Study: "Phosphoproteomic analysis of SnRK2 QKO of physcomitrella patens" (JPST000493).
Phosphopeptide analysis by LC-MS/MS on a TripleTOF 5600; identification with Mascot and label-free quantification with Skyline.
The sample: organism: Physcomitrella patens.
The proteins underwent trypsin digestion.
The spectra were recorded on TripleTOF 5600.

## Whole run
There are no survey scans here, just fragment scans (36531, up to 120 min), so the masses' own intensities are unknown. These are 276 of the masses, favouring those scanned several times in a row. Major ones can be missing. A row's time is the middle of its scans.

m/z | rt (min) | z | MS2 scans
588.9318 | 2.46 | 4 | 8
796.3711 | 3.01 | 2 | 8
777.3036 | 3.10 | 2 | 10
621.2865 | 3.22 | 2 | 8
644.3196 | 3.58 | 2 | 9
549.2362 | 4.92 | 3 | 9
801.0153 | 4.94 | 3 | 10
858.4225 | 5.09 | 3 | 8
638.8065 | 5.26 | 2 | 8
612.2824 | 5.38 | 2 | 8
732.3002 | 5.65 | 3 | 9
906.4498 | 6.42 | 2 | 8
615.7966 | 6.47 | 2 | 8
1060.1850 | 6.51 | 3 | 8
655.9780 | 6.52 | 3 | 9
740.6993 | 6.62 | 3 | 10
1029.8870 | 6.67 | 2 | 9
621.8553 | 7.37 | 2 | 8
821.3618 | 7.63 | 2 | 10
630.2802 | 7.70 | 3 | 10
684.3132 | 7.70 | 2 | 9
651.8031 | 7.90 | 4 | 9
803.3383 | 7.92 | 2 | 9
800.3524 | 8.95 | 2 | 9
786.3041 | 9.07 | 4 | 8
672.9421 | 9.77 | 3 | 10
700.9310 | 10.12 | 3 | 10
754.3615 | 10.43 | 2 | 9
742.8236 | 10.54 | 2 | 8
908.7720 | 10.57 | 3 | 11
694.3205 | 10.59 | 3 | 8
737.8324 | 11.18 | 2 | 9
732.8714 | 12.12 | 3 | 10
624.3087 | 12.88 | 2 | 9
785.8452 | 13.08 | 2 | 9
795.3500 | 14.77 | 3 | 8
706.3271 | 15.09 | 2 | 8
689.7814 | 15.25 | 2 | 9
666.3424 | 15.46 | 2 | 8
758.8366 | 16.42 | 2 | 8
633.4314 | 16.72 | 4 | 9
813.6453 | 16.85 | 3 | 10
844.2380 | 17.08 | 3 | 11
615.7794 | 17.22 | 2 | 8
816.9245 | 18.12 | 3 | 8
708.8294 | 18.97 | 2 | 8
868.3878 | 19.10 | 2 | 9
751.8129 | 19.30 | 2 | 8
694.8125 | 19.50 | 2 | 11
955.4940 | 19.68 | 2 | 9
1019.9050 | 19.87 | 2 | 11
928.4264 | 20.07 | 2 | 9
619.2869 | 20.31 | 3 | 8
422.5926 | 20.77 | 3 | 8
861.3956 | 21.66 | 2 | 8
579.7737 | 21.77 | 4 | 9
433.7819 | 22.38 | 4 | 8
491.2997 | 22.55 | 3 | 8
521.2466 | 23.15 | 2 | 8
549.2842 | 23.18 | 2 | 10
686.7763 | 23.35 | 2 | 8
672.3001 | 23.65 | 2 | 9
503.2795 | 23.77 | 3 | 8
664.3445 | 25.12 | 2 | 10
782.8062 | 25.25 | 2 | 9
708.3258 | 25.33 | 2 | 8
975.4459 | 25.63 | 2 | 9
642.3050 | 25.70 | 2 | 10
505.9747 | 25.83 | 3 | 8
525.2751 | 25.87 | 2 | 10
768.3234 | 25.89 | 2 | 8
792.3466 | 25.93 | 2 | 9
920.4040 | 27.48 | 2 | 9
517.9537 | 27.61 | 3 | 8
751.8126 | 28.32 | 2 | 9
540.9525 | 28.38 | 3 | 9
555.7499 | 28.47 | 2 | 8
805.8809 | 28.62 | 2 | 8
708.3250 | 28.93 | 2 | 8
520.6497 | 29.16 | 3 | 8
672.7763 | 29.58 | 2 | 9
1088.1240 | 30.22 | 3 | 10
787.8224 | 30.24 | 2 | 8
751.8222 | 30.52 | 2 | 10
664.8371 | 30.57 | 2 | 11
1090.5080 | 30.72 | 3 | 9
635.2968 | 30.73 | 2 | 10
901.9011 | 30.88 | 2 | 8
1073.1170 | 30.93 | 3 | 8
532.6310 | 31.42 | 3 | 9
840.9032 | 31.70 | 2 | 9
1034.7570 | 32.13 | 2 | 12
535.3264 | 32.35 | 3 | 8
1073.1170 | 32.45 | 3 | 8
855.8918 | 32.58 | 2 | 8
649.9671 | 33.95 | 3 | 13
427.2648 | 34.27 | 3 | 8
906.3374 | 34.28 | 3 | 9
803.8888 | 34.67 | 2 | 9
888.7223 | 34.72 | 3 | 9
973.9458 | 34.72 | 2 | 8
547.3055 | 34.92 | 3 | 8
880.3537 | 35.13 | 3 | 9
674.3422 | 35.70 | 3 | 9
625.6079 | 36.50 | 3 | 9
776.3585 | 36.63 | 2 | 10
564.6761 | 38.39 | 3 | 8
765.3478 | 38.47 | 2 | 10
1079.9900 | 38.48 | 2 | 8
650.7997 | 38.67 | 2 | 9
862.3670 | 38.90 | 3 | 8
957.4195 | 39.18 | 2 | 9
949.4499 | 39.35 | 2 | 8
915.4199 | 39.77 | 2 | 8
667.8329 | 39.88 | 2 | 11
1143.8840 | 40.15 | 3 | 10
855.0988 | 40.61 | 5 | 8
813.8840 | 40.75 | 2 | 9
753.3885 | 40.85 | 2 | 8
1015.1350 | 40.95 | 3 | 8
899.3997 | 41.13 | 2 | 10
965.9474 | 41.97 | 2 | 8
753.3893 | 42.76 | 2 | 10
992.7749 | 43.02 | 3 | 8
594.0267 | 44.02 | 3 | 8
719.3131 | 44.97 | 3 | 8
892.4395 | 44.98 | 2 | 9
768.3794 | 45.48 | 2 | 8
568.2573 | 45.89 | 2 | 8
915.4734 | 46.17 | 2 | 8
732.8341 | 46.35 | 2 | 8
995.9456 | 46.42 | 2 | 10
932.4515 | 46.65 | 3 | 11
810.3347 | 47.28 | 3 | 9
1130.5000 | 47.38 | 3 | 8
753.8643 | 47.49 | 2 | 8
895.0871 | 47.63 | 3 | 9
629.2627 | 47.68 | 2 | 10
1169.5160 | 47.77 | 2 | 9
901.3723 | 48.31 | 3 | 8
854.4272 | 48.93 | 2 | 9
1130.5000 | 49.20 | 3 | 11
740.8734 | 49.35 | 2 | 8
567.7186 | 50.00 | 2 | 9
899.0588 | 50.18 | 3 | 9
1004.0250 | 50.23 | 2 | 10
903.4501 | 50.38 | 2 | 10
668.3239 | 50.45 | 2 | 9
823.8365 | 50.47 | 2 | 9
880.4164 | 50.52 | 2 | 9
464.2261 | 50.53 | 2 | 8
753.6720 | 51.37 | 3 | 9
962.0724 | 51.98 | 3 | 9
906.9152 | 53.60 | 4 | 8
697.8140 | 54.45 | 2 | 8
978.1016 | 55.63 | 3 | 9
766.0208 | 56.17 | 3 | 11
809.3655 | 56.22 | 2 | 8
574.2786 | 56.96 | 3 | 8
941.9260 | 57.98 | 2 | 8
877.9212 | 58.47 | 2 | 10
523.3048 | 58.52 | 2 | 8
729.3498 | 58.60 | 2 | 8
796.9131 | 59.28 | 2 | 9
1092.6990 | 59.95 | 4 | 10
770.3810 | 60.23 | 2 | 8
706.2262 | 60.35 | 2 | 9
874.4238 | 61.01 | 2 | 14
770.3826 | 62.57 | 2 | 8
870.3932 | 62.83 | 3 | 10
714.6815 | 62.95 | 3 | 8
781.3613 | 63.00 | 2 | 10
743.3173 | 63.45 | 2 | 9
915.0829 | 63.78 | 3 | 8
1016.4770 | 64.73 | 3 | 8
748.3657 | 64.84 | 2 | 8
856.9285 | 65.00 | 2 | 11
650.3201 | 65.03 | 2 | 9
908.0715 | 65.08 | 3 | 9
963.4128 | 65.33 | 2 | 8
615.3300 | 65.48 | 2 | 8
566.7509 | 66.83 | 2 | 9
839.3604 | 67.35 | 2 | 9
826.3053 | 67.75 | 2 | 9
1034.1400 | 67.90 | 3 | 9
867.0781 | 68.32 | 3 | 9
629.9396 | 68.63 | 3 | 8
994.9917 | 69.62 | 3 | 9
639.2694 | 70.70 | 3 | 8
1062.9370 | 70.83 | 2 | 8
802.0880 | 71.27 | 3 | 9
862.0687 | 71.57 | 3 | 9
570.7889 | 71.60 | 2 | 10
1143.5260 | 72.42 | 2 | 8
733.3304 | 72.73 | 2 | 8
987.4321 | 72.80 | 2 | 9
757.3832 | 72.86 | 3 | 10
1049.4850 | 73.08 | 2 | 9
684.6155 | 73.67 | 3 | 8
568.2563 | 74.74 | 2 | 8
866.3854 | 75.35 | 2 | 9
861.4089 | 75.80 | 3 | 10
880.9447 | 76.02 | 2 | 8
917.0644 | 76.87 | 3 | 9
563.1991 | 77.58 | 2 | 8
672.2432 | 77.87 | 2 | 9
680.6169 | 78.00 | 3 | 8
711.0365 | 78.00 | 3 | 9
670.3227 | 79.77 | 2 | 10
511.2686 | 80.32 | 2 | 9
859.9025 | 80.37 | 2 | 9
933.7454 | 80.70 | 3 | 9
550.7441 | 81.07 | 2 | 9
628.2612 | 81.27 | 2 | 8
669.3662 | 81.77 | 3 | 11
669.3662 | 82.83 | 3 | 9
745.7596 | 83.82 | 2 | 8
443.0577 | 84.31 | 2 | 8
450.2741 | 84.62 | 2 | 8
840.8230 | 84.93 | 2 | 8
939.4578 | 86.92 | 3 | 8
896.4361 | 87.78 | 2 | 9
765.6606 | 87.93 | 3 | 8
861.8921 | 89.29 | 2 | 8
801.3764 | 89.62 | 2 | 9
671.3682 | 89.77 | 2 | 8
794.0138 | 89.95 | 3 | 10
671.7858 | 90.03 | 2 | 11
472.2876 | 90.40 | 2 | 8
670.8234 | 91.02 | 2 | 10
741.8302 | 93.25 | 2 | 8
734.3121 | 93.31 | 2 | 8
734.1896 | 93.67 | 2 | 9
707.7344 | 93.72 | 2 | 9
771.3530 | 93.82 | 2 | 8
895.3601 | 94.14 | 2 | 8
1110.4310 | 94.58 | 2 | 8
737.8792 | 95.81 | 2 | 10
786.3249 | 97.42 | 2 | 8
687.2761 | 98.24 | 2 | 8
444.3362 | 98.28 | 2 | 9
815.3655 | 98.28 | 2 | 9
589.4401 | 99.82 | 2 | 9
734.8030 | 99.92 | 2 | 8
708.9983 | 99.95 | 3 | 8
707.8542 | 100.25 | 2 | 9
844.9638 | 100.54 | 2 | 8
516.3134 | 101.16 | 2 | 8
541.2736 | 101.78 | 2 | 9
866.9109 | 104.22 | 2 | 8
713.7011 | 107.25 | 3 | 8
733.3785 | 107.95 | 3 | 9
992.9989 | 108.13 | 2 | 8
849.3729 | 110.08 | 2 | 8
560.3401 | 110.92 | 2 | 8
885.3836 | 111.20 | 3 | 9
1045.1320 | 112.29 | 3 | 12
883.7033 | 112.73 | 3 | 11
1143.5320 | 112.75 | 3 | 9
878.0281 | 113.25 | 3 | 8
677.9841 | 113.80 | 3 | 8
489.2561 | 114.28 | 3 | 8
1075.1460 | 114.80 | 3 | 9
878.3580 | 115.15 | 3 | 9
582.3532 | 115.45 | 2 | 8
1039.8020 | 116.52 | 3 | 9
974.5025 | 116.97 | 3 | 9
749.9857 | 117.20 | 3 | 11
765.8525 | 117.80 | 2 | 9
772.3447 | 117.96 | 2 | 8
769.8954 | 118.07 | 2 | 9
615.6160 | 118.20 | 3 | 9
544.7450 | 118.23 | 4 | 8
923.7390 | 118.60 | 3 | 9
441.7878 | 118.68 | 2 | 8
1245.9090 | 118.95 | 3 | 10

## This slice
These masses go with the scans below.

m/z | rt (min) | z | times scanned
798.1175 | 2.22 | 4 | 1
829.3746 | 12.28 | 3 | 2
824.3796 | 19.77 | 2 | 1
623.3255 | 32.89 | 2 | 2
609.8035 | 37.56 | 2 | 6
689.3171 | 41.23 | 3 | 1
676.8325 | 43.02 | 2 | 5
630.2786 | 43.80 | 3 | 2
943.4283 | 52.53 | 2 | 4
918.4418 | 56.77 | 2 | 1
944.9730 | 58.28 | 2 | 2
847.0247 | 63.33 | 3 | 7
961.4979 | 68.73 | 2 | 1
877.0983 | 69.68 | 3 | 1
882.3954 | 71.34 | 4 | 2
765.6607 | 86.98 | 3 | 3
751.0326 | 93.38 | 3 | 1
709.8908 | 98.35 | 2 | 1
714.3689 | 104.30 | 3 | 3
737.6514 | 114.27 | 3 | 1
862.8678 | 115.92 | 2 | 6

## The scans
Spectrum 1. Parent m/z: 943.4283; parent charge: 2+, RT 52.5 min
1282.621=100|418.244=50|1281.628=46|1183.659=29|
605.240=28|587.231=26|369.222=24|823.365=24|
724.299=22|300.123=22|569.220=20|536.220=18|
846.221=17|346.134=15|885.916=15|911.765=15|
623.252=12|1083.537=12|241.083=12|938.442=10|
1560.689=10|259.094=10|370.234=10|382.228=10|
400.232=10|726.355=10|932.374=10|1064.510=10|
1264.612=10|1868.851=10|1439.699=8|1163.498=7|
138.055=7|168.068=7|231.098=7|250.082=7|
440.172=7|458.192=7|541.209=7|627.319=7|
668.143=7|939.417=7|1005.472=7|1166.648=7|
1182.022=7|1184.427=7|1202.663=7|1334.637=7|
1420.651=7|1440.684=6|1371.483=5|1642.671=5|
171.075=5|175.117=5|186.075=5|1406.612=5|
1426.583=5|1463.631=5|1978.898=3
Assigned peaks:
m/z 175.117: y1 +R
m/z 369.222: y3 +PP
m/z 536.220: y4 +S[Phospho]
m/z 623.252: y5 +S
m/z 724.299: y6 +T
m/z 823.365: y7 +V
m/z 1083.537: y9 +FL
m/z 1281.628: y11 +PT
m/z 1439.699: y13 +SA
m/z 605.240: b6
m/z 1183.659: y11-H3PO4
m/z 1264.612: y11-NH3
m/z 1334.637: y12-H2O
m/z 171.075: b2-H2O
m/z 300.123: b3-H2O
m/z 587.231: b6-H2O
ID: STEESAPTFLVTSS[Phospho]PPR
Estimated confidence: fairly confident
Alternative assignments: none in contention

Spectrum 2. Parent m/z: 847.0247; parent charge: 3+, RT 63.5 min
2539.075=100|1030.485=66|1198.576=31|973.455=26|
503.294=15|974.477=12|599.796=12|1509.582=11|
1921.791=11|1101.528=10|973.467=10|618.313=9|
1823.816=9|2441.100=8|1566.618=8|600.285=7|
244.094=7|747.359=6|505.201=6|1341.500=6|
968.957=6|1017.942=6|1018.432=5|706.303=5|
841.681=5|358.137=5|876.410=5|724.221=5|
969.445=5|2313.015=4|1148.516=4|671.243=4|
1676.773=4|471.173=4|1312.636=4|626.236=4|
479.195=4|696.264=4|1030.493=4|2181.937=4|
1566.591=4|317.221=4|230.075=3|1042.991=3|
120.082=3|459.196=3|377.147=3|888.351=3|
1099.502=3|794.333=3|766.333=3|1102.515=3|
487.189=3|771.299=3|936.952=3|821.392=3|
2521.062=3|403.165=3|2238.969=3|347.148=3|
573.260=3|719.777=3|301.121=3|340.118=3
Assigned peaks:
m/z 317.221: y3 +GIK
m/z 503.294: y4 +W
m/z 618.313: y5 +D
m/z 747.359: y6 +E
m/z 876.410: y7 +E
m/z 973.467: y8 +P
m/z 1030.485: y9 +G
m/z 1101.528: y10 +A
m/z 1198.576: y11 +P
m/z 599.796: y11^2
m/z 1312.636: y12 +N
m/z 1921.791: y17
m/z 1017.942: y18^2 +I
m/z 2181.937: y19 +F
m/z 2238.969: y20 +G
m/z 244.094: b3 +GAD
m/z 358.137: b5 +GG
m/z 505.201: b6 +F
m/z 1341.500: b13
m/z 671.243: b13^2
m/z 719.777: b14^2 +P
m/z 1509.582: b15 +A
m/z 1566.591: b16 +G
m/z 1676.773: y16-H3PO4
m/z 1823.816: y17-H3PO4
m/z 968.957: y18-H3PO4^2
m/z 1099.502: y21-H3PO4^2
m/z 2313.015: y22-H3PO4
m/z 340.118: b5-H2O
m/z 487.189: b6-H2O
m/z 600.285: b7-H2O
m/z 706.303: b15-H3PO4^2
m/z 888.351: b18-NH3^2
m/z 2539.075: p
m/z 377.147: internal DGGF
m/z 471.173: internal PEED
m/z 120.082: immonium F
m/z 974.477: y8 isotope
ID: GADGGFIM[Oxidation]SAS[Phospho]HNPAGPEEDWGIK
Estimated confidence: tentative
Alternative assignments: GADGGFIM[Oxidation]S[Phospho]ASHNPAGPEEDWGIK (tentative)

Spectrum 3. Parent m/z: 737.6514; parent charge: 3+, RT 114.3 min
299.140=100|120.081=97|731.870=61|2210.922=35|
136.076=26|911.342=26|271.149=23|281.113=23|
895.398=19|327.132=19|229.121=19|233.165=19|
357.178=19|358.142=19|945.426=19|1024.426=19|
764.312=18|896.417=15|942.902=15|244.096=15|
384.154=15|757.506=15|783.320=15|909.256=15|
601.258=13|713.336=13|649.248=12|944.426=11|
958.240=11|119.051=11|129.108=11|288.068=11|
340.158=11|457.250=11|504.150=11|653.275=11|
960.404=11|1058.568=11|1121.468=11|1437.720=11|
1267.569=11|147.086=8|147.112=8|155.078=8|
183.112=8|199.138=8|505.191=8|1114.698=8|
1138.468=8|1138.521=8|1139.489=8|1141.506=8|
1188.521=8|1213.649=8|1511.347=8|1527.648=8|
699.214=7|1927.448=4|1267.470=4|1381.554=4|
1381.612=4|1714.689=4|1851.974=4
Assigned peaks:
m/z 147.112: y1 +K
m/z 911.342: y5
m/z 1024.426: y6 +I
m/z 1527.648: y10
m/z 942.902: y14^2
m/z 327.132: b2 +YY
m/z 384.154: b3 +G
m/z 944.426: b8
m/z 299.140: a2
m/z 2210.922: p
m/z 120.081: immonium F
m/z 136.076: immonium Y
ID: YYGGNEFIDQIENLC[Glutathione]K
Estimated confidence: tentative
Alternative assignments: none in contention

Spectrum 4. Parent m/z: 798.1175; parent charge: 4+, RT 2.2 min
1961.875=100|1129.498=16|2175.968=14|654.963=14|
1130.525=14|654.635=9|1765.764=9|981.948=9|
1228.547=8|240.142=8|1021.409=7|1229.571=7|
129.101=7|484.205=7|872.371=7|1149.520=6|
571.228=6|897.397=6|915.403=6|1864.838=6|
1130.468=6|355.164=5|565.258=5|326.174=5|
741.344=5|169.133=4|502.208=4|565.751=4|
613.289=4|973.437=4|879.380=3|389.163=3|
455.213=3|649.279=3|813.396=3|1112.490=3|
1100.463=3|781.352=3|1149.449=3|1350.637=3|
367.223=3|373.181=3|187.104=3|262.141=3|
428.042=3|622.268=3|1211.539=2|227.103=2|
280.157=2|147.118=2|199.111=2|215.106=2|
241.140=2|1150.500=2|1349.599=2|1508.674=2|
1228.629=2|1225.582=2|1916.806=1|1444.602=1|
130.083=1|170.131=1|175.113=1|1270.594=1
Assigned peaks:
m/z 262.141: y2 +DK
m/z 649.279: y5 +EEE
m/z 1021.409: y8 +NEE
m/z 1349.599: y11 +TVK
m/z 1765.764: y15
m/z 1864.838: y16 +V
m/z 1961.875: y17 +P
m/z 654.635: y17^3
m/z 2175.968: y19 +DV
m/z 741.344: b6
m/z 915.403: b8 +SS
m/z 1129.498: b10 +VD
m/z 565.258: b10^2
m/z 1228.547: b11 +V
m/z 129.101: y1-H2O
m/z 502.208: y4-H2O
m/z 897.397: b8-H2O
m/z 1112.490: b10-NH3
m/z 1211.539: b11-NH3
m/z 227.103: internal PE
m/z 326.174: internal PVE
m/z 355.164: internal PEQ
m/z 455.213: internal PVEE
m/z 484.205: internal PEQE
ID: EKPEQESSVDVPVEEGTTVKNEEEEEDK
Estimated confidence: fairly confident
Alternative assignments: none in contention

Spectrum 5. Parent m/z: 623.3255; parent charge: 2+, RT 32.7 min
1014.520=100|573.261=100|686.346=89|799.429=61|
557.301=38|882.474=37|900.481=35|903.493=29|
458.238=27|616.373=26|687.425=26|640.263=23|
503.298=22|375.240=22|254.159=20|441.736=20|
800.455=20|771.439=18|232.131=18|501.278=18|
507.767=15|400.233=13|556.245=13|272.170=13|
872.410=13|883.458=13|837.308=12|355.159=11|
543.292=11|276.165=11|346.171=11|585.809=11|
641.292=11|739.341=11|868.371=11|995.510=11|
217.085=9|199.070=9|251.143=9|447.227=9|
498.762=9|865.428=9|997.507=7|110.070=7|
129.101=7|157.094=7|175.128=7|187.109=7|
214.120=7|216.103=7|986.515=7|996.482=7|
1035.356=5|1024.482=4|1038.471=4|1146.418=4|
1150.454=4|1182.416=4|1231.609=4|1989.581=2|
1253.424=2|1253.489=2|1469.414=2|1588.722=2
Assigned peaks:
m/z 232.131: y3 +VGG
m/z 346.171: y4 +N
m/z 447.227: y5 +T
m/z 458.238: b4
m/z 573.261: b5 +D
m/z 686.346: b6 +L
m/z 799.429: b7 +I
m/z 900.481: b8 +T
m/z 1014.520: b9 +N
m/z 507.767: b9^2
m/z 557.301: b10^2 +V
m/z 585.809: b11^2 +G
m/z 214.120: y3-H2O
m/z 556.245: b5-NH3
m/z 882.474: b8-H2O
m/z 883.458: b8-NH3
m/z 441.736: b8-H2O^2
m/z 997.507: b9-NH3
m/z 498.762: b9-H2O^2
m/z 771.439: a7
m/z 187.109: internal SV
ID: RSVDDLITNVGG
Estimated confidence: confident
Alternative assignments: none in contention

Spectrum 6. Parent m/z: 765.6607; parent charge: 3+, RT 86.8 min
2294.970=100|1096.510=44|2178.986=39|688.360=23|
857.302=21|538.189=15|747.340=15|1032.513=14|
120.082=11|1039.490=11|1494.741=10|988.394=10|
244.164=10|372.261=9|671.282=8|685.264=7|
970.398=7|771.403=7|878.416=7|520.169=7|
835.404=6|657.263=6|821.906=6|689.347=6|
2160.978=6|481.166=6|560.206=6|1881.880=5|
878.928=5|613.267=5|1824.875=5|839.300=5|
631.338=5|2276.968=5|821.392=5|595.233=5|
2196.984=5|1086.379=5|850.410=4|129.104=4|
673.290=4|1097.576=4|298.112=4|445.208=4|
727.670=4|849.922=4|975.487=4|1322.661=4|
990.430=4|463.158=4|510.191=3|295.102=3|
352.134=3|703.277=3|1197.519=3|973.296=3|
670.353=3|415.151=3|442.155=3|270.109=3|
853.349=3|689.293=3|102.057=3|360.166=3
Assigned peaks:
m/z 244.164: y2 +PK
m/z 372.261: y3 +K
m/z 631.338: y6 +GSD
m/z 688.360: y7 +G
m/z 835.404: y8 +M[Oxidation]
m/z 1039.490: y10 +GF
m/z 1096.510: y11 +G
m/z 1322.661: y13 +LI
m/z 1494.741: y15 +GD
m/z 821.392: y16^2 +F
m/z 849.922: y17^2 +G
m/z 878.416: y18^2 +G
m/z 990.430: y20^2 +GS[Phospho]
m/z 973.296: b10
m/z 1086.379: b11 +L
m/z 670.353: y7-H2O
m/z 771.403: y8-CH4SO
m/z 975.487: y10-CH4SO
m/z 1032.513: y11-CH4SO
m/z 1824.875: y19-H3PO4
m/z 1881.880: y20-H3PO4
m/z 442.155: b5-H3PO4
m/z 703.277: b8-H3PO4
m/z 988.394: b11-H3PO4
m/z 2294.970: p
m/z 352.134: internal GFM[Oxidation]
m/z 120.082: immonium F
ID: EGEGS[Phospho]GGFGDLIGGFM[Oxidation]GGSDKPK
Estimated confidence: confident
Alternative assignments: none in contention

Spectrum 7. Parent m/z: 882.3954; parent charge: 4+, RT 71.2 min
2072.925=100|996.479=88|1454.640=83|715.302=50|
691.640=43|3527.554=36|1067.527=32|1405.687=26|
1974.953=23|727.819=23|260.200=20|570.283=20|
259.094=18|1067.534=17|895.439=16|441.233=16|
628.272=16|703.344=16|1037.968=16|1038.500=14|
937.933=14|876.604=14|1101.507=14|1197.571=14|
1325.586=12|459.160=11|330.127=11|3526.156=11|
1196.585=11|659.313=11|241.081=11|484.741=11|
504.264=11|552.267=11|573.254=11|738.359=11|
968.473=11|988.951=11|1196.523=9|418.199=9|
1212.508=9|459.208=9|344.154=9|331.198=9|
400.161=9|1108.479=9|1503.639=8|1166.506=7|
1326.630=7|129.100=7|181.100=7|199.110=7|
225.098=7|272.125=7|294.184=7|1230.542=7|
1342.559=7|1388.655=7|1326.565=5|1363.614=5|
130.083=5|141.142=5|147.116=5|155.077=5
Assigned peaks:
m/z 260.200: y2 +LK
m/z 504.264: y4 +ED
m/z 1503.639: y14
m/z 2072.925: y19
m/z 691.640: y19^3
m/z 1230.542: y22^2 +EEE
m/z 628.272: b5
m/z 715.302: b6 +S
m/z 996.479: b9 +PAI
m/z 1067.527: b10 +A
m/z 1325.586: b12 +EE
m/z 1454.640: b13 +E
m/z 727.819: b13^2
m/z 1196.523: b22^2
m/z 895.439: y8-H3PO4
m/z 1405.687: y14-H3PO4
m/z 703.344: y14-H3PO4^2
m/z 1974.953: y19-H3PO4
m/z 225.098: internal HS
m/z 241.081: internal EE-H2O
m/z 259.094: internal EE
m/z 272.125: internal AAE
m/z 330.127: internal AEE
m/z 400.161: internal DFH
m/z 441.233: internal EPTI
ID: DLDFHSPAIAEEEPTIEEPAAEAAAS[Phospho]NHEDLK
Estimated confidence: fairly confident
Alternative assignments: none in contention

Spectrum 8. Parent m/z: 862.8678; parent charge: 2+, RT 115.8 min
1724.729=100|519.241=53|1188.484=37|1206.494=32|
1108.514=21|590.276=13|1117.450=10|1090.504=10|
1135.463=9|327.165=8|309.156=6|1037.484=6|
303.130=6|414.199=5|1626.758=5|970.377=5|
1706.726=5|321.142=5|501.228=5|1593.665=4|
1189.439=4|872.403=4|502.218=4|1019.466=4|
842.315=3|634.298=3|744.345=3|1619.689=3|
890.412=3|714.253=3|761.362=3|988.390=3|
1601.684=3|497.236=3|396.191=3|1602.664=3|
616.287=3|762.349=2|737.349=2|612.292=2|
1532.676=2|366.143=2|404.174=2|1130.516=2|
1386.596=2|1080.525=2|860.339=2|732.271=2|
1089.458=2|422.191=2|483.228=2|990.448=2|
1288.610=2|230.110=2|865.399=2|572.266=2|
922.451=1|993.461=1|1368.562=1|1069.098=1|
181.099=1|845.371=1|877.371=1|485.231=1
Assigned peaks:
m/z 321.142: y3 +QSS
m/z 422.191: y4 +T
m/z 519.241: y5 +P
m/z 590.276: y6 +A
m/z 737.349: y7 +F
m/z 865.399: y8 +Q
m/z 993.461: y9 +Q
m/z 1130.516: y10 +H
m/z 732.271: b6
m/z 860.339: b7 +Q
m/z 988.390: b8 +Q
m/z 1135.463: b9 +F
m/z 1206.494: b10 +A
m/z 1532.676: b13 +PTQ
m/z 1619.689: b14 +S
m/z 303.130: y3-H2O
m/z 404.174: y4-H2O
m/z 501.228: y5-H2O
m/z 502.218: y5-NH3
m/z 572.266: y6-H2O
m/z 497.236: b5-H3PO4
m/z 634.298: b6-H3PO4
m/z 714.253: b6-H2O
m/z 762.349: b7-H3PO4
m/z 842.315: b7-H2O
m/z 890.412: b8-H3PO4
m/z 970.377: b8-H2O
m/z 1037.484: b9-H3PO4
m/z 1117.450: b9-H2O
m/z 1108.514: b10-H3PO4
m/z 1188.484: b10-H2O
m/z 1386.596: b12-H2O
m/z 1601.684: b14-H2O
m/z 1602.664: b14-NH3
m/z 761.362: b14-H3PO4^2
m/z 1724.729: p
m/z 309.156: internal PTQ-H2O
m/z 327.165: internal PTQ
m/z 414.199: internal PTQS
ID: EGS[Phospho]QLHQQFAPTQSS
Estimated confidence: confident
Alternative assignments: none in contention

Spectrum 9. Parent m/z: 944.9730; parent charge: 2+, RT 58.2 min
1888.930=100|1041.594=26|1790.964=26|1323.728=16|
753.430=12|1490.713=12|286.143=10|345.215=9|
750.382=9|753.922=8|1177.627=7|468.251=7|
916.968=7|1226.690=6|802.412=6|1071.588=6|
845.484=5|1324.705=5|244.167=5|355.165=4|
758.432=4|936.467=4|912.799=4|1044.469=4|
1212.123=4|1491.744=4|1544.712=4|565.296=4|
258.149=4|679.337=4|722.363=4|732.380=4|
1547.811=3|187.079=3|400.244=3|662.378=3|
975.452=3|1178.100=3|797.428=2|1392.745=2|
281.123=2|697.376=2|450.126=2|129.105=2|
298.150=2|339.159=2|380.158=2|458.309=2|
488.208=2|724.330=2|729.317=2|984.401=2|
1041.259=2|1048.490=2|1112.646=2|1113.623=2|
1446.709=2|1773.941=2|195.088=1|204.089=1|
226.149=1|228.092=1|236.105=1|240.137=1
Assigned peaks:
m/z 244.167: y2 +PK
m/z 345.215: y3 +T
m/z 758.432: y8
m/z 845.484: y9 +S
m/z 1041.594: y11 +PV
m/z 1112.646: y12 +A
m/z 1226.690: y13 +N
m/z 1323.728: y14 +P
m/z 662.378: y14^2
m/z 1490.713: y15 +S[Phospho]
m/z 802.412: y16^2 +I
m/z 1773.941: y18 +AV
m/z 286.143: b3 +DAV
m/z 1044.469: b10
m/z 1544.712: b16
m/z 1392.745: y15-H3PO4
m/z 753.430: y16-H3PO4^2
m/z 468.251: b5-H3PO4
m/z 565.296: b6-H3PO4
m/z 679.337: b7-H3PO4
m/z 750.382: b8-H3PO4
m/z 1547.811: b17-H3PO4
m/z 258.149: a3
m/z 936.467: p-NH3^2
m/z 380.158: internal VIS[Phospho]
ID: DAVIS[Phospho]PNAPVSSAAALTPK
Estimated confidence: confident
Alternative assignments: none in contention

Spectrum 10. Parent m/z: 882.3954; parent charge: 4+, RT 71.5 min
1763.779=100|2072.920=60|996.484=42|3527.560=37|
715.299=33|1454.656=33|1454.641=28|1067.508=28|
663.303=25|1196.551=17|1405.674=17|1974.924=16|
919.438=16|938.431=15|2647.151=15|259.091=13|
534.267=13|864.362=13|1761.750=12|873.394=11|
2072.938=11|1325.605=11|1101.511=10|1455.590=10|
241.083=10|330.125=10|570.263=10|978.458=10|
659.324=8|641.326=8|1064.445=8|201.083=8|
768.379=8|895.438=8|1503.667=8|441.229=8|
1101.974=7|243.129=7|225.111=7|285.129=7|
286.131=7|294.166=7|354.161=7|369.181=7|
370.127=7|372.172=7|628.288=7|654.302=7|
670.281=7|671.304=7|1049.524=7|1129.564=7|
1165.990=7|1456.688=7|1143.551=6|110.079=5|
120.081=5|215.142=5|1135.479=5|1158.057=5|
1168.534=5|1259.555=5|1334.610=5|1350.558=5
The same precursor as scan 7 and at about the same time. The peaks in common include scan 7's b6, b9, b10, b12, b13, y14 and y19.
Assigned peaks:
m/z 641.326: y5
m/z 1064.445: y9
m/z 1135.479: y10 +A
m/z 1503.667: y14
m/z 1761.750: y16 +EE
m/z 2072.920: y19 +PTI
m/z 1165.990: y21^2 +EE
m/z 715.299: b6
m/z 996.484: b9 +PAI
m/z 1067.508: b10 +A
m/z 534.267: b10^2
m/z 1196.551: b11 +E
m/z 1325.605: b12 +E
m/z 663.303: b12^2
m/z 1454.641: b13 +E
m/z 369.181: y6-H2O^2
m/z 895.438: y8-H3PO4
m/z 1405.674: y14-H3PO4
m/z 1974.924: y19-H3PO4
m/z 978.458: b9-H2O
m/z 1049.524: b10-H2O
m/z 654.302: b12-H2O^2
m/z 1763.779: p^2
m/z 241.083: internal EE-H2O
m/z 259.091: internal EE
m/z 120.081: immonium F
ID: DLDFHSPAIAEEEPTIEEPAAEAAAS[Phospho]NHEDLK
Estimated confidence: fairly confident
Alternative assignments: none in contention

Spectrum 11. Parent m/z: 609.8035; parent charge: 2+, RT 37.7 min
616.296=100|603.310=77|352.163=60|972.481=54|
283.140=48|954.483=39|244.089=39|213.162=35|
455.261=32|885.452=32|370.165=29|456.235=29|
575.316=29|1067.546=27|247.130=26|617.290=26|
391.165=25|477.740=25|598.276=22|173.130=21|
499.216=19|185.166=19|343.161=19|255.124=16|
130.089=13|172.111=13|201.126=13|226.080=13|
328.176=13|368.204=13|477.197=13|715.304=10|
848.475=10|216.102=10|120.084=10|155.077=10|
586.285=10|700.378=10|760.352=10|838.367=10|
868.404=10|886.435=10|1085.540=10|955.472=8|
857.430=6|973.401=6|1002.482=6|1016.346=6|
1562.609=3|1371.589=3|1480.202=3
Assigned peaks:
m/z 247.130: y2 +ID
m/z 616.296: y6
m/z 213.162: b2 +LV
m/z 603.310: b5 +DQF
m/z 700.378: b6 +P
m/z 885.452: b8 +GQ
m/z 972.481: b9 +S
m/z 586.285: b5-NH3
m/z 954.483: b9-H2O
m/z 955.472: b9-NH3
m/z 1067.546: b10-H2O
m/z 185.166: a2
m/z 173.130: internal SI-CO
m/z 201.126: internal SI
m/z 283.140: internal PGQ
m/z 343.161: internal VDQ
m/z 391.165: internal DQF
m/z 120.084: immonium F
ID: LVDQFPGQSID
Estimated confidence: confident
Alternative assignments: none in contention

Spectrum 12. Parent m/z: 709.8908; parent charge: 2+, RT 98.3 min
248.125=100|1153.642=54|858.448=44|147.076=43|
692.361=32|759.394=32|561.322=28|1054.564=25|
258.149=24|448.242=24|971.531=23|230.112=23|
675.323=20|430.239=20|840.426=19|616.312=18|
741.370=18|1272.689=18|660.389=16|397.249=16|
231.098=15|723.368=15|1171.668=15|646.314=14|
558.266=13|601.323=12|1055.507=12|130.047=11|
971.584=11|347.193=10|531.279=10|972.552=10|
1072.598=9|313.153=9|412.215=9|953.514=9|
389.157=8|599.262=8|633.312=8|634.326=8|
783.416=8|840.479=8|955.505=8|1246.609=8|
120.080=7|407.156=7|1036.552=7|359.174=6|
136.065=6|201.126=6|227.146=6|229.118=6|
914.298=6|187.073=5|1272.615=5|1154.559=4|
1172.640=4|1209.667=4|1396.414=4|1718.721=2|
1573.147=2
Assigned peaks:
m/z 147.076: y1 +Q
m/z 248.125: y2 +T
m/z 347.193: y3 +V
m/z 448.242: y4 +T
m/z 561.322: y5 +L
m/z 660.389: y6 +V
m/z 258.149: b3 +TGV
m/z 531.279: b6 +TAT
m/z 646.314: b7 +D
m/z 759.394: b8 +L
m/z 858.448: b9 +V
m/z 971.531: b10 +L
m/z 1072.598: b11 +T
m/z 1171.668: b12 +V
m/z 1272.689: b13 +T
m/z 230.112: y2-H2O
m/z 231.098: y2-NH3
m/z 412.215: b5-H2O
m/z 741.370: b8-H2O
m/z 953.514: b10-H2O
m/z 1054.564: b11-H2O
m/z 1153.642: b12-H2O
m/z 201.126: internal VT
m/z 229.118: internal DL
ID: TGVTATDLVLTVTQ
Estimated confidence: confident
Alternative assignments: none in contention

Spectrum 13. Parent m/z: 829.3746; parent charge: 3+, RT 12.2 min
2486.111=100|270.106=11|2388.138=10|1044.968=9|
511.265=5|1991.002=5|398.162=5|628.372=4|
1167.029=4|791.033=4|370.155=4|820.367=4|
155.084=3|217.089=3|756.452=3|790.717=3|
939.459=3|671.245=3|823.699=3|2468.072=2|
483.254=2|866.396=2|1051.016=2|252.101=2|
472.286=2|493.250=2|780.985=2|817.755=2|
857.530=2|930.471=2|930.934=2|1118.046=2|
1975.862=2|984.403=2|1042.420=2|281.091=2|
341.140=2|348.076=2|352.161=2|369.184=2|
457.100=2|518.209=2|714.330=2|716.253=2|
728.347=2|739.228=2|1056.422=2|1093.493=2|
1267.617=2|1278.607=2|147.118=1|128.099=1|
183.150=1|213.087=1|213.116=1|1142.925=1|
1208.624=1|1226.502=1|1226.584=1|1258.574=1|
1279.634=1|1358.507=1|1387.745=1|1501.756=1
Assigned peaks:
m/z 472.286: y4
m/z 628.372: y5 +R
m/z 857.530: y7 +TK
m/z 866.396: y14^2
m/z 930.934: y15^2 +E
m/z 1975.862: y16 +D
m/z 1044.968: y17^2 +L
m/z 155.084: b2 +GP
m/z 270.106: b3 +D
m/z 398.162: b5 +GA
m/z 984.403: b10
m/z 939.459: y16-H3PO4^2
m/z 1991.002: y17-H3PO4
m/z 252.101: b3-H2O
m/z 823.699: p-NH3^3
m/z 2486.111: p
ID: GPDGALDENDFTETS[Phospho]TKRPLDK
Estimated confidence: tentative
Alternative assignments: GPDGALDENDFT[Phospho]ETSTKRPLDK (doubtful); GPDGALDENDFTET[Phospho]STKRPLDK (doubtful); GPDGALDENDFTETST[Phospho]KRPLDK (doubtful)

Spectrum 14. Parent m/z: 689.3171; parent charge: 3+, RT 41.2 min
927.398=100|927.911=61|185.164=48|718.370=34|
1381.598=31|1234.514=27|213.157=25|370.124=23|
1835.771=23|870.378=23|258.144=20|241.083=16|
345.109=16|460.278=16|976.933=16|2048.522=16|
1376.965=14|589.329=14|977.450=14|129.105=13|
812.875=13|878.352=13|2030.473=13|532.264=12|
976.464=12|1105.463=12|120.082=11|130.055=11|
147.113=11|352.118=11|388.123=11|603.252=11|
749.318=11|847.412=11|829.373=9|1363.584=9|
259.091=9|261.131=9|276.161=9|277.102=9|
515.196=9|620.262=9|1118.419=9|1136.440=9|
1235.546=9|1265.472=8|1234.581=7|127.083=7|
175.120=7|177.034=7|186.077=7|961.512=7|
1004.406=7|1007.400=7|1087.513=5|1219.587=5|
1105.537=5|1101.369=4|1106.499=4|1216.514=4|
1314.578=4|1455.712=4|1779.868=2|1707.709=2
Assigned peaks:
m/z 147.113: y1 +K
m/z 460.278: y4 +ALE
m/z 589.329: y5 +E
m/z 718.370: y6 +E
m/z 847.412: y7 +E
m/z 976.464: y8 +E
m/z 1234.514: y10 +EE
m/z 1381.598: y11 +F
m/z 812.875: y13^2 +DK
m/z 870.378: y14^2 +D
m/z 927.398: y15^2 +N
m/z 976.933: y16^2 +V
m/z 213.157: b2 +LV
m/z 258.144: y2-H2O
m/z 1216.514: y10-H2O
m/z 1363.584: y11-H2O
m/z 1835.771: y15-H2O
m/z 185.164: a2
m/z 241.083: internal EE-H2O
m/z 259.091: internal EE
m/z 120.082: immonium F
ID: LVNDDKFEEEEEEALEK
Estimated confidence: confident
Alternative assignments: none in contention

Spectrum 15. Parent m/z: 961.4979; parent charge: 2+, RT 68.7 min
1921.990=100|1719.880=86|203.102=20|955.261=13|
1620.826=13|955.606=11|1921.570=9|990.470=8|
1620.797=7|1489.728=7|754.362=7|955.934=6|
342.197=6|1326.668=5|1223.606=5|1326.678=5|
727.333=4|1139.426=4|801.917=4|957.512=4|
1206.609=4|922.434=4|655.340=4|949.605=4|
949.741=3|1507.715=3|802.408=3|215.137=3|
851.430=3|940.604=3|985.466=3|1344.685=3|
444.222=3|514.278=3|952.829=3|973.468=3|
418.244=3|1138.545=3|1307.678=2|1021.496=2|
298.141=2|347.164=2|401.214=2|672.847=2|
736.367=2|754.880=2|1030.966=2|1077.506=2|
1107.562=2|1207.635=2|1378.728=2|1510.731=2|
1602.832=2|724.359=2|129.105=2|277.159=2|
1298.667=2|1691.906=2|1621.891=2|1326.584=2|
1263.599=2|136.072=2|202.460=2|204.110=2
Assigned peaks:
m/z 203.102: y2 +PS
m/z 1223.606: y12
m/z 342.197: b3 +ELV
m/z 514.278: b5 +AT
m/z 1344.685: b14
m/z 672.847: b14^2
m/z 1507.715: b15 +Y
m/z 754.362: b15^2
m/z 1620.826: b16 +L
m/z 1719.880: b17 +V
m/z 1326.668: b14-H2O
m/z 1489.728: b15-H2O
m/z 1602.832: b16-H2O
m/z 801.917: b16-H2O^2
m/z 802.408: b16-NH3^2
m/z 851.430: b17-H2O^2
m/z 215.137: a2
m/z 1921.990: p
ID: ELVATGKPEAFGGSYLVPS
Estimated confidence: tentative
Alternative assignments: none in contention

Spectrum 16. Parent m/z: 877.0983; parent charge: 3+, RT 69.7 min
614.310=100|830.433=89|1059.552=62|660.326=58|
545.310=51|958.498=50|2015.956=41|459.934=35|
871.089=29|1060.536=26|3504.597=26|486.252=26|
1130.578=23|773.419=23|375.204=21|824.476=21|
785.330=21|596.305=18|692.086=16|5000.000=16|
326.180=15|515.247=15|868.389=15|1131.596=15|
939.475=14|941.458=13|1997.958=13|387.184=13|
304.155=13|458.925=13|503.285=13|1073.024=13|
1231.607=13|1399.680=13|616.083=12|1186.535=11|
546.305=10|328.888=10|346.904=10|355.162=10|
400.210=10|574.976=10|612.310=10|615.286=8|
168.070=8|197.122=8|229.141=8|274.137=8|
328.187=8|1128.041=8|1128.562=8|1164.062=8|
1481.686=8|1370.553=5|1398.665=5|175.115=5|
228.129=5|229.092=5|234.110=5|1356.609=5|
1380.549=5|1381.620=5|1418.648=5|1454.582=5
Assigned peaks:
m/z 375.204: y3 +AER
m/z 545.310: y5 +GL
m/z 660.326: y6 +D
m/z 773.419: y7 +L
m/z 830.433: y8 +G
m/z 958.498: y9 +Q
m/z 1059.552: y10 +T
m/z 1130.578: y11 +A
m/z 1231.607: y12 +T
m/z 2015.956: y20
m/z 486.252: b5
m/z 614.310: b6 +Q
m/z 939.475: b9 +PID
m/z 1398.665: b14
m/z 941.458: y9-NH3
m/z 1399.680: y14-H2O
m/z 1997.958: y20-H2O
m/z 355.162: b4-H2O
m/z 596.305: b6-H2O
m/z 1381.620: b14-NH3
m/z 1481.686: b15-H2O
m/z 871.089: p-H2O^3
ID: VDTGLQPIDGTDGETATQGLDGLAER
Estimated confidence: fairly confident
Alternative assignments: none in contention

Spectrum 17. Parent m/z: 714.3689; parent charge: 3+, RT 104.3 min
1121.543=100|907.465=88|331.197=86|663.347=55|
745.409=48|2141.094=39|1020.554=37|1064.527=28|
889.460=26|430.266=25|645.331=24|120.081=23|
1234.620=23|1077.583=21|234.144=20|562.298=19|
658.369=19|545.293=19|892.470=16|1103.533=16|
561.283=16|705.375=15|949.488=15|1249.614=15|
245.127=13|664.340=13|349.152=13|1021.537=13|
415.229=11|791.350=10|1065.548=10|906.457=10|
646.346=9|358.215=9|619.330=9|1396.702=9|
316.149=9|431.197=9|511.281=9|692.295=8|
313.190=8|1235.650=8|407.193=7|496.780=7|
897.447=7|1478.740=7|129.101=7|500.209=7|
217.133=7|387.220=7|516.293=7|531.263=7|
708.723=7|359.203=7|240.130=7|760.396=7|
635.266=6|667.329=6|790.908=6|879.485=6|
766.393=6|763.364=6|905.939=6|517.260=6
Assigned peaks:
m/z 234.144: y2 +SK
m/z 331.197: y3 +P
m/z 430.266: y4 +V
m/z 545.293: y5 +D
m/z 658.369: y6 +L
m/z 745.409: y7 +S
m/z 892.470: y8 +F
m/z 949.488: y9 +G
m/z 1064.527: y10 +N[Deamidated]
m/z 1121.543: y11 +G
m/z 561.283: y11^2
m/z 1234.620: y12 +I
m/z 1478.740: y14 +PF
m/z 358.215: b3 +KQT
m/z 415.229: b4 +G
m/z 562.298: b5 +F
m/z 663.347: b6 +T
m/z 760.396: b7 +P
m/z 907.465: b8 +F
m/z 1020.554: b9 +I
m/z 1077.583: b10 +G
m/z 1249.614: b12 +N[Deamidated]G
m/z 1396.702: b13 +F
m/z 905.939: b17^2
m/z 129.101: y1-H2O
m/z 313.190: y3-H2O
m/z 1103.533: y11-H2O
m/z 240.130: b2-NH3
m/z 120.081: b2-H2O^2
m/z 645.331: b6-H2O
m/z 889.460: b8-H2O
m/z 897.447: b17-NH3^2
m/z 2141.094: p
m/z 217.133: internal PF-CO
m/z 245.127: internal PF
m/z 316.149: internal SLD
m/z 407.193: internal TGFT
ID: KQTGFTPFIGN[Deamidated]GFSLDVPSK
Estimated confidence: confident
Alternative assignments: none in contention

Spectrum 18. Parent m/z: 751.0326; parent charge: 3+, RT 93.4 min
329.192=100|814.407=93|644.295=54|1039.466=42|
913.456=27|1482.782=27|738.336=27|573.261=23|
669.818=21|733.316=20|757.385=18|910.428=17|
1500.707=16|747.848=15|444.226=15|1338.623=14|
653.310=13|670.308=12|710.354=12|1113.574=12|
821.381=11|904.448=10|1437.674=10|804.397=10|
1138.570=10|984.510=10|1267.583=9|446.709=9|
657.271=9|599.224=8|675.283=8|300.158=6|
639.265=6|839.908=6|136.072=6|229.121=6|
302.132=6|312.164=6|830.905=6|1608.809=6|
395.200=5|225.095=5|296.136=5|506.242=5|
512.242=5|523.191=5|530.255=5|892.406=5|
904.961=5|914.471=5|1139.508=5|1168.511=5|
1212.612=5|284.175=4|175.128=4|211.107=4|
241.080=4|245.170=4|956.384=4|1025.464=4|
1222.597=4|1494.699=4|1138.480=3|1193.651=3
Assigned peaks:
m/z 329.192: y3 +PGR
m/z 444.226: y4 +D
m/z 573.261: y5 +E
m/z 644.295: y6 +A
m/z 757.385: y7 +L
m/z 814.407: y8 +G
m/z 913.456: y9 +V
m/z 984.510: y10 +A
m/z 1113.574: y11 +E
m/z 1212.612: y12 +V
m/z 225.095: b2 +SH
m/z 296.136: b3 +A
m/z 395.200: b4 +V
m/z 639.265: b6 +DE
m/z 738.336: b7 +V
m/z 910.428: b9 +TA
m/z 1039.466: b10 +E
m/z 1267.583: b12 +VE
m/z 1338.623: b13 +A
m/z 669.818: b13^2
m/z 1437.674: b14 +V
m/z 1494.699: b15 +G
m/z 747.848: b15^2
m/z 804.397: b16^2 +L
m/z 839.908: b17^2 +A
m/z 904.448: b18^2 +E
m/z 312.164: y3-NH3
m/z 821.381: b8-H2O
m/z 892.406: b9-H2O
m/z 446.709: b9-H2O^2
m/z 710.354: b14-H2O^2
m/z 830.905: b17-H2O^2
m/z 302.132: internal TAE
ID: SHAVDEVTAEVEAVGLAEDPGR
Estimated confidence: confident
Alternative assignments: none in contention

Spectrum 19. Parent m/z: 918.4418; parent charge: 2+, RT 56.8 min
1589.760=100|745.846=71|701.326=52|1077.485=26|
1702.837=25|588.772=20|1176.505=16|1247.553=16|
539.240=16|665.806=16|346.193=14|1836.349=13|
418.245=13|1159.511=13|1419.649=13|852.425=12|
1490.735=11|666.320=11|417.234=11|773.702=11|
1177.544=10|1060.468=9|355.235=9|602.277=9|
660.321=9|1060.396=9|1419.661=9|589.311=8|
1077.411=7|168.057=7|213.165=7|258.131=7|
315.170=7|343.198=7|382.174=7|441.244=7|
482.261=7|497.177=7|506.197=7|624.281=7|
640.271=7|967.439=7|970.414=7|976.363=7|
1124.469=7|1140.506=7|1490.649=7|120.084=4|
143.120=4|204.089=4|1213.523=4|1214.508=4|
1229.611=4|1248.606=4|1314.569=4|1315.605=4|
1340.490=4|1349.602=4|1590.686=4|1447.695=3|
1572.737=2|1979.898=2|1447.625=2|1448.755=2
Assigned peaks:
m/z 346.193: y3 +VLD
m/z 417.234: y4 +A
m/z 589.311: y6 +TA
m/z 1447.695: y15
m/z 1176.505: b12
m/z 1247.553: b13 +A
m/z 1419.649: b15 +TA
m/z 1490.649: b16 +A
m/z 1589.760: b17 +V
m/z 1702.837: b18 +L
m/z 1159.511: b12-NH3
m/z 1572.737: b17-NH3
m/z 120.084: immonium F
ID: TASEGGFQNNAVATAAVLD
Estimated confidence: leaning
Alternative assignments: none in contention

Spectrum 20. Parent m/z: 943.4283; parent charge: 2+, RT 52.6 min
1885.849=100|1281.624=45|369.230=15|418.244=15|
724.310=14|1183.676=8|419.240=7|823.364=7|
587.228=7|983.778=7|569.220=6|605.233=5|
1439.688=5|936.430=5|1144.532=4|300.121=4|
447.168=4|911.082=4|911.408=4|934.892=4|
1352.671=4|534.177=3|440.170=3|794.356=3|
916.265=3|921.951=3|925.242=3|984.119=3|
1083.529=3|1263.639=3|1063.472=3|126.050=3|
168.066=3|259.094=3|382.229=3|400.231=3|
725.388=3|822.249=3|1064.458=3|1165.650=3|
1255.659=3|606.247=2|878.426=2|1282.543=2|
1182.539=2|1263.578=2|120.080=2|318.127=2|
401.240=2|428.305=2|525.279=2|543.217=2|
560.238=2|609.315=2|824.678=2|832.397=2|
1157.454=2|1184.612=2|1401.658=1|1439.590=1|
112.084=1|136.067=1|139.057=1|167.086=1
Same precursor as scan 1 and at about the same time. The peaks in common include that scan's b6, y3, y6, y7, y9, y11 and y13.
Assigned peaks:
m/z 369.230: y3 +PPR
m/z 724.310: y6 +TSS[Phospho]
m/z 823.364: y7 +V
m/z 1083.529: y9 +FL
m/z 1281.624: y11 +PT
m/z 1352.671: y12 +A
m/z 1439.688: y13 +S
m/z 318.127: b3 +STE
m/z 447.168: b4 +E
m/z 605.233: b6 +SA
m/z 525.279: y5-H3PO4
m/z 725.388: y7-H3PO4
m/z 300.121: b3-H2O
m/z 587.228: b6-H2O
m/z 1144.532: b11-H2O
m/z 1885.849: p
m/z 401.240: internal LVTS
m/z 120.080: immonium F
ID: STEESAPTFLVTSS[Phospho]PPR
Estimated confidence: fairly confident
Alternative assignments: STEESAPTFLVTS[Phospho]SPPR (doubtful)

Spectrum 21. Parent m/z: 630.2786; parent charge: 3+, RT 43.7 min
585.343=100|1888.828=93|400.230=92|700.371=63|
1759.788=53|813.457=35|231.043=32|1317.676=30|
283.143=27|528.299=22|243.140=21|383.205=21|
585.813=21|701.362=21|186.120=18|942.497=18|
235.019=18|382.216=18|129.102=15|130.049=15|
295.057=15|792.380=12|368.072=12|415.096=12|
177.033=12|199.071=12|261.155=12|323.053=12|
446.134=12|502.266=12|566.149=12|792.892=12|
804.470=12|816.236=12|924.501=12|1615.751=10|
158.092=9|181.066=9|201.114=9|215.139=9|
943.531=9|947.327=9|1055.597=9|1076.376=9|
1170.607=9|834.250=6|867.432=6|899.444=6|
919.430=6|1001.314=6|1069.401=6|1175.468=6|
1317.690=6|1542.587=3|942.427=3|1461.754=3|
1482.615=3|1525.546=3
Assigned peaks:
m/z 400.230: y4
m/z 585.343: y6 +GK
m/z 700.371: y7 +D
m/z 813.457: y8 +I
m/z 942.497: y9 +E
m/z 1055.597: y10 +I
m/z 528.299: y10^2
m/z 1170.607: y11 +D
m/z 585.813: y11^2
m/z 1317.676: y12 +F
m/z 834.250: b4
m/z 947.327: b5 +I
m/z 1076.376: b6 +E
m/z 158.092: y1-NH3
m/z 383.205: y4-NH3
m/z 924.501: y9-H2O
m/z 816.236: b4-H2O
m/z 1888.828: p
ID: C[Glutathione]YFDIEIDGKPAGR
Estimated confidence: fairly confident
Alternative assignments: none in contention

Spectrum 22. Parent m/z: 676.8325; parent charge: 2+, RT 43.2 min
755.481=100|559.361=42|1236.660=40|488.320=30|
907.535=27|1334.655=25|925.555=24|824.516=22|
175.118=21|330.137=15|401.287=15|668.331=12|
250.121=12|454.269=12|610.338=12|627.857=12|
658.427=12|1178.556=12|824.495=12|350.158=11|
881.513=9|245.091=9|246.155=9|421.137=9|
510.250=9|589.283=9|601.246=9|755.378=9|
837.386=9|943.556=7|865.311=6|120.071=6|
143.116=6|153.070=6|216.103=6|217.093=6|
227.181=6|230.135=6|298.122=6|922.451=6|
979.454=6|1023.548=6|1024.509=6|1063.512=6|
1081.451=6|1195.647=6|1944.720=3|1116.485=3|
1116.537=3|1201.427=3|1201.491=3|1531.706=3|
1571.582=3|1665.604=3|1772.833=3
Assigned peaks:
m/z 175.118: y1 +R
m/z 401.287: y3 +LL
m/z 488.320: y4 +S
m/z 559.361: y5 +A
m/z 658.427: y6 +V
m/z 755.481: y7 +P
m/z 330.137: b4
m/z 1178.556: b12
m/z 824.495: y8-H3PO4
m/z 925.555: y9-H3PO4
m/z 589.283: y11-NH3^2
m/z 668.331: p-NH3^2
ID: ASGNTS[Phospho]PVASLLR
Estimated confidence: fairly confident
Alternative assignments: ASGNT[Phospho]SPVASLLR (doubtful)

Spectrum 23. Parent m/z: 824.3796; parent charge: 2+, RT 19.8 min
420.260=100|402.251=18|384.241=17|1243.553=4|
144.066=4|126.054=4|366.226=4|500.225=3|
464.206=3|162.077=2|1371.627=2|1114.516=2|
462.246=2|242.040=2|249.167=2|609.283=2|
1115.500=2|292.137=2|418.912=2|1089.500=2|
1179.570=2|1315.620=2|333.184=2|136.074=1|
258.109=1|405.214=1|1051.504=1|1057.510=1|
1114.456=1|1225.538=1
Assigned peaks:
m/z 609.283: y5
m/z 1114.516: y10
m/z 1243.553: y11 +E
m/z 1371.627: y12 +Q
m/z 405.214: b3 +LYQ
m/z 1225.538: y11-H2O
m/z 136.074: immonium Y
ID: LYQEGSM[Oxidation]LTFEGEK
Estimated confidence: fairly confident
Alternative assignments: none in contention

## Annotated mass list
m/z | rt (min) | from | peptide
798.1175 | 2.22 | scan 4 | EKPEQESSVDVPVEEGTTVKNEEEEEDK
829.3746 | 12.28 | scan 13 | GPDGALDENDFTETS[Phospho]TKRPLDK (site uncertain)
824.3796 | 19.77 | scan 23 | LYQEGSM[Oxidation]LTFEGEK
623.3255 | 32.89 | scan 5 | RSVDDLITNVGG
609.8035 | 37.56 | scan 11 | LVDQFPGQSID
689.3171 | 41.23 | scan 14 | LVNDDKFEEEEEEALEK
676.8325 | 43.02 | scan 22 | ASGNTS[Phospho]PVASLLR (site uncertain)
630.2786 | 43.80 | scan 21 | C[Glutathione]YFDIEIDGKPAGR
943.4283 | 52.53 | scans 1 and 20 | STEESAPTFLVTSS[Phospho]PPR
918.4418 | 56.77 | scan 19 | TASEGGFQNNAVATAAVLD (uncertain)
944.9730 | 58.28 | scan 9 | DAVIS[Phospho]PNAPVSSAAALTPK
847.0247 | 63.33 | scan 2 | GADGGFIM[Oxidation]SAS[Phospho]HNPAGPEEDWGIK (site uncertain)
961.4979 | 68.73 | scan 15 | ELVATGKPEAFGGSYLVPS (uncertain)
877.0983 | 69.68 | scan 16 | VDTGLQPIDGTDGETATQGLDGLAER
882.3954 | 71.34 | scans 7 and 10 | DLDFHSPAIAEEEPTIEEPAAEAAAS[Phospho]NHEDLK
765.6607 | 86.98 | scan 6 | EGEGS[Phospho]GGFGDLIGGFM[Oxidation]GGSDKPK
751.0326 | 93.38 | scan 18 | SHAVDEVTAEVEAVGLAEDPGR
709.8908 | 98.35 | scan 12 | TGVTATDLVLTVTQ
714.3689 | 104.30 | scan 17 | KQTGFTPFIGN[Deamidated]GFSLDVPSK
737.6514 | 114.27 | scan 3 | YYGGNEFIDQIENLC[Glutathione]K (only a guess)
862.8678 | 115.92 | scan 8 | EGS[Phospho]QLHQQFAPTQSS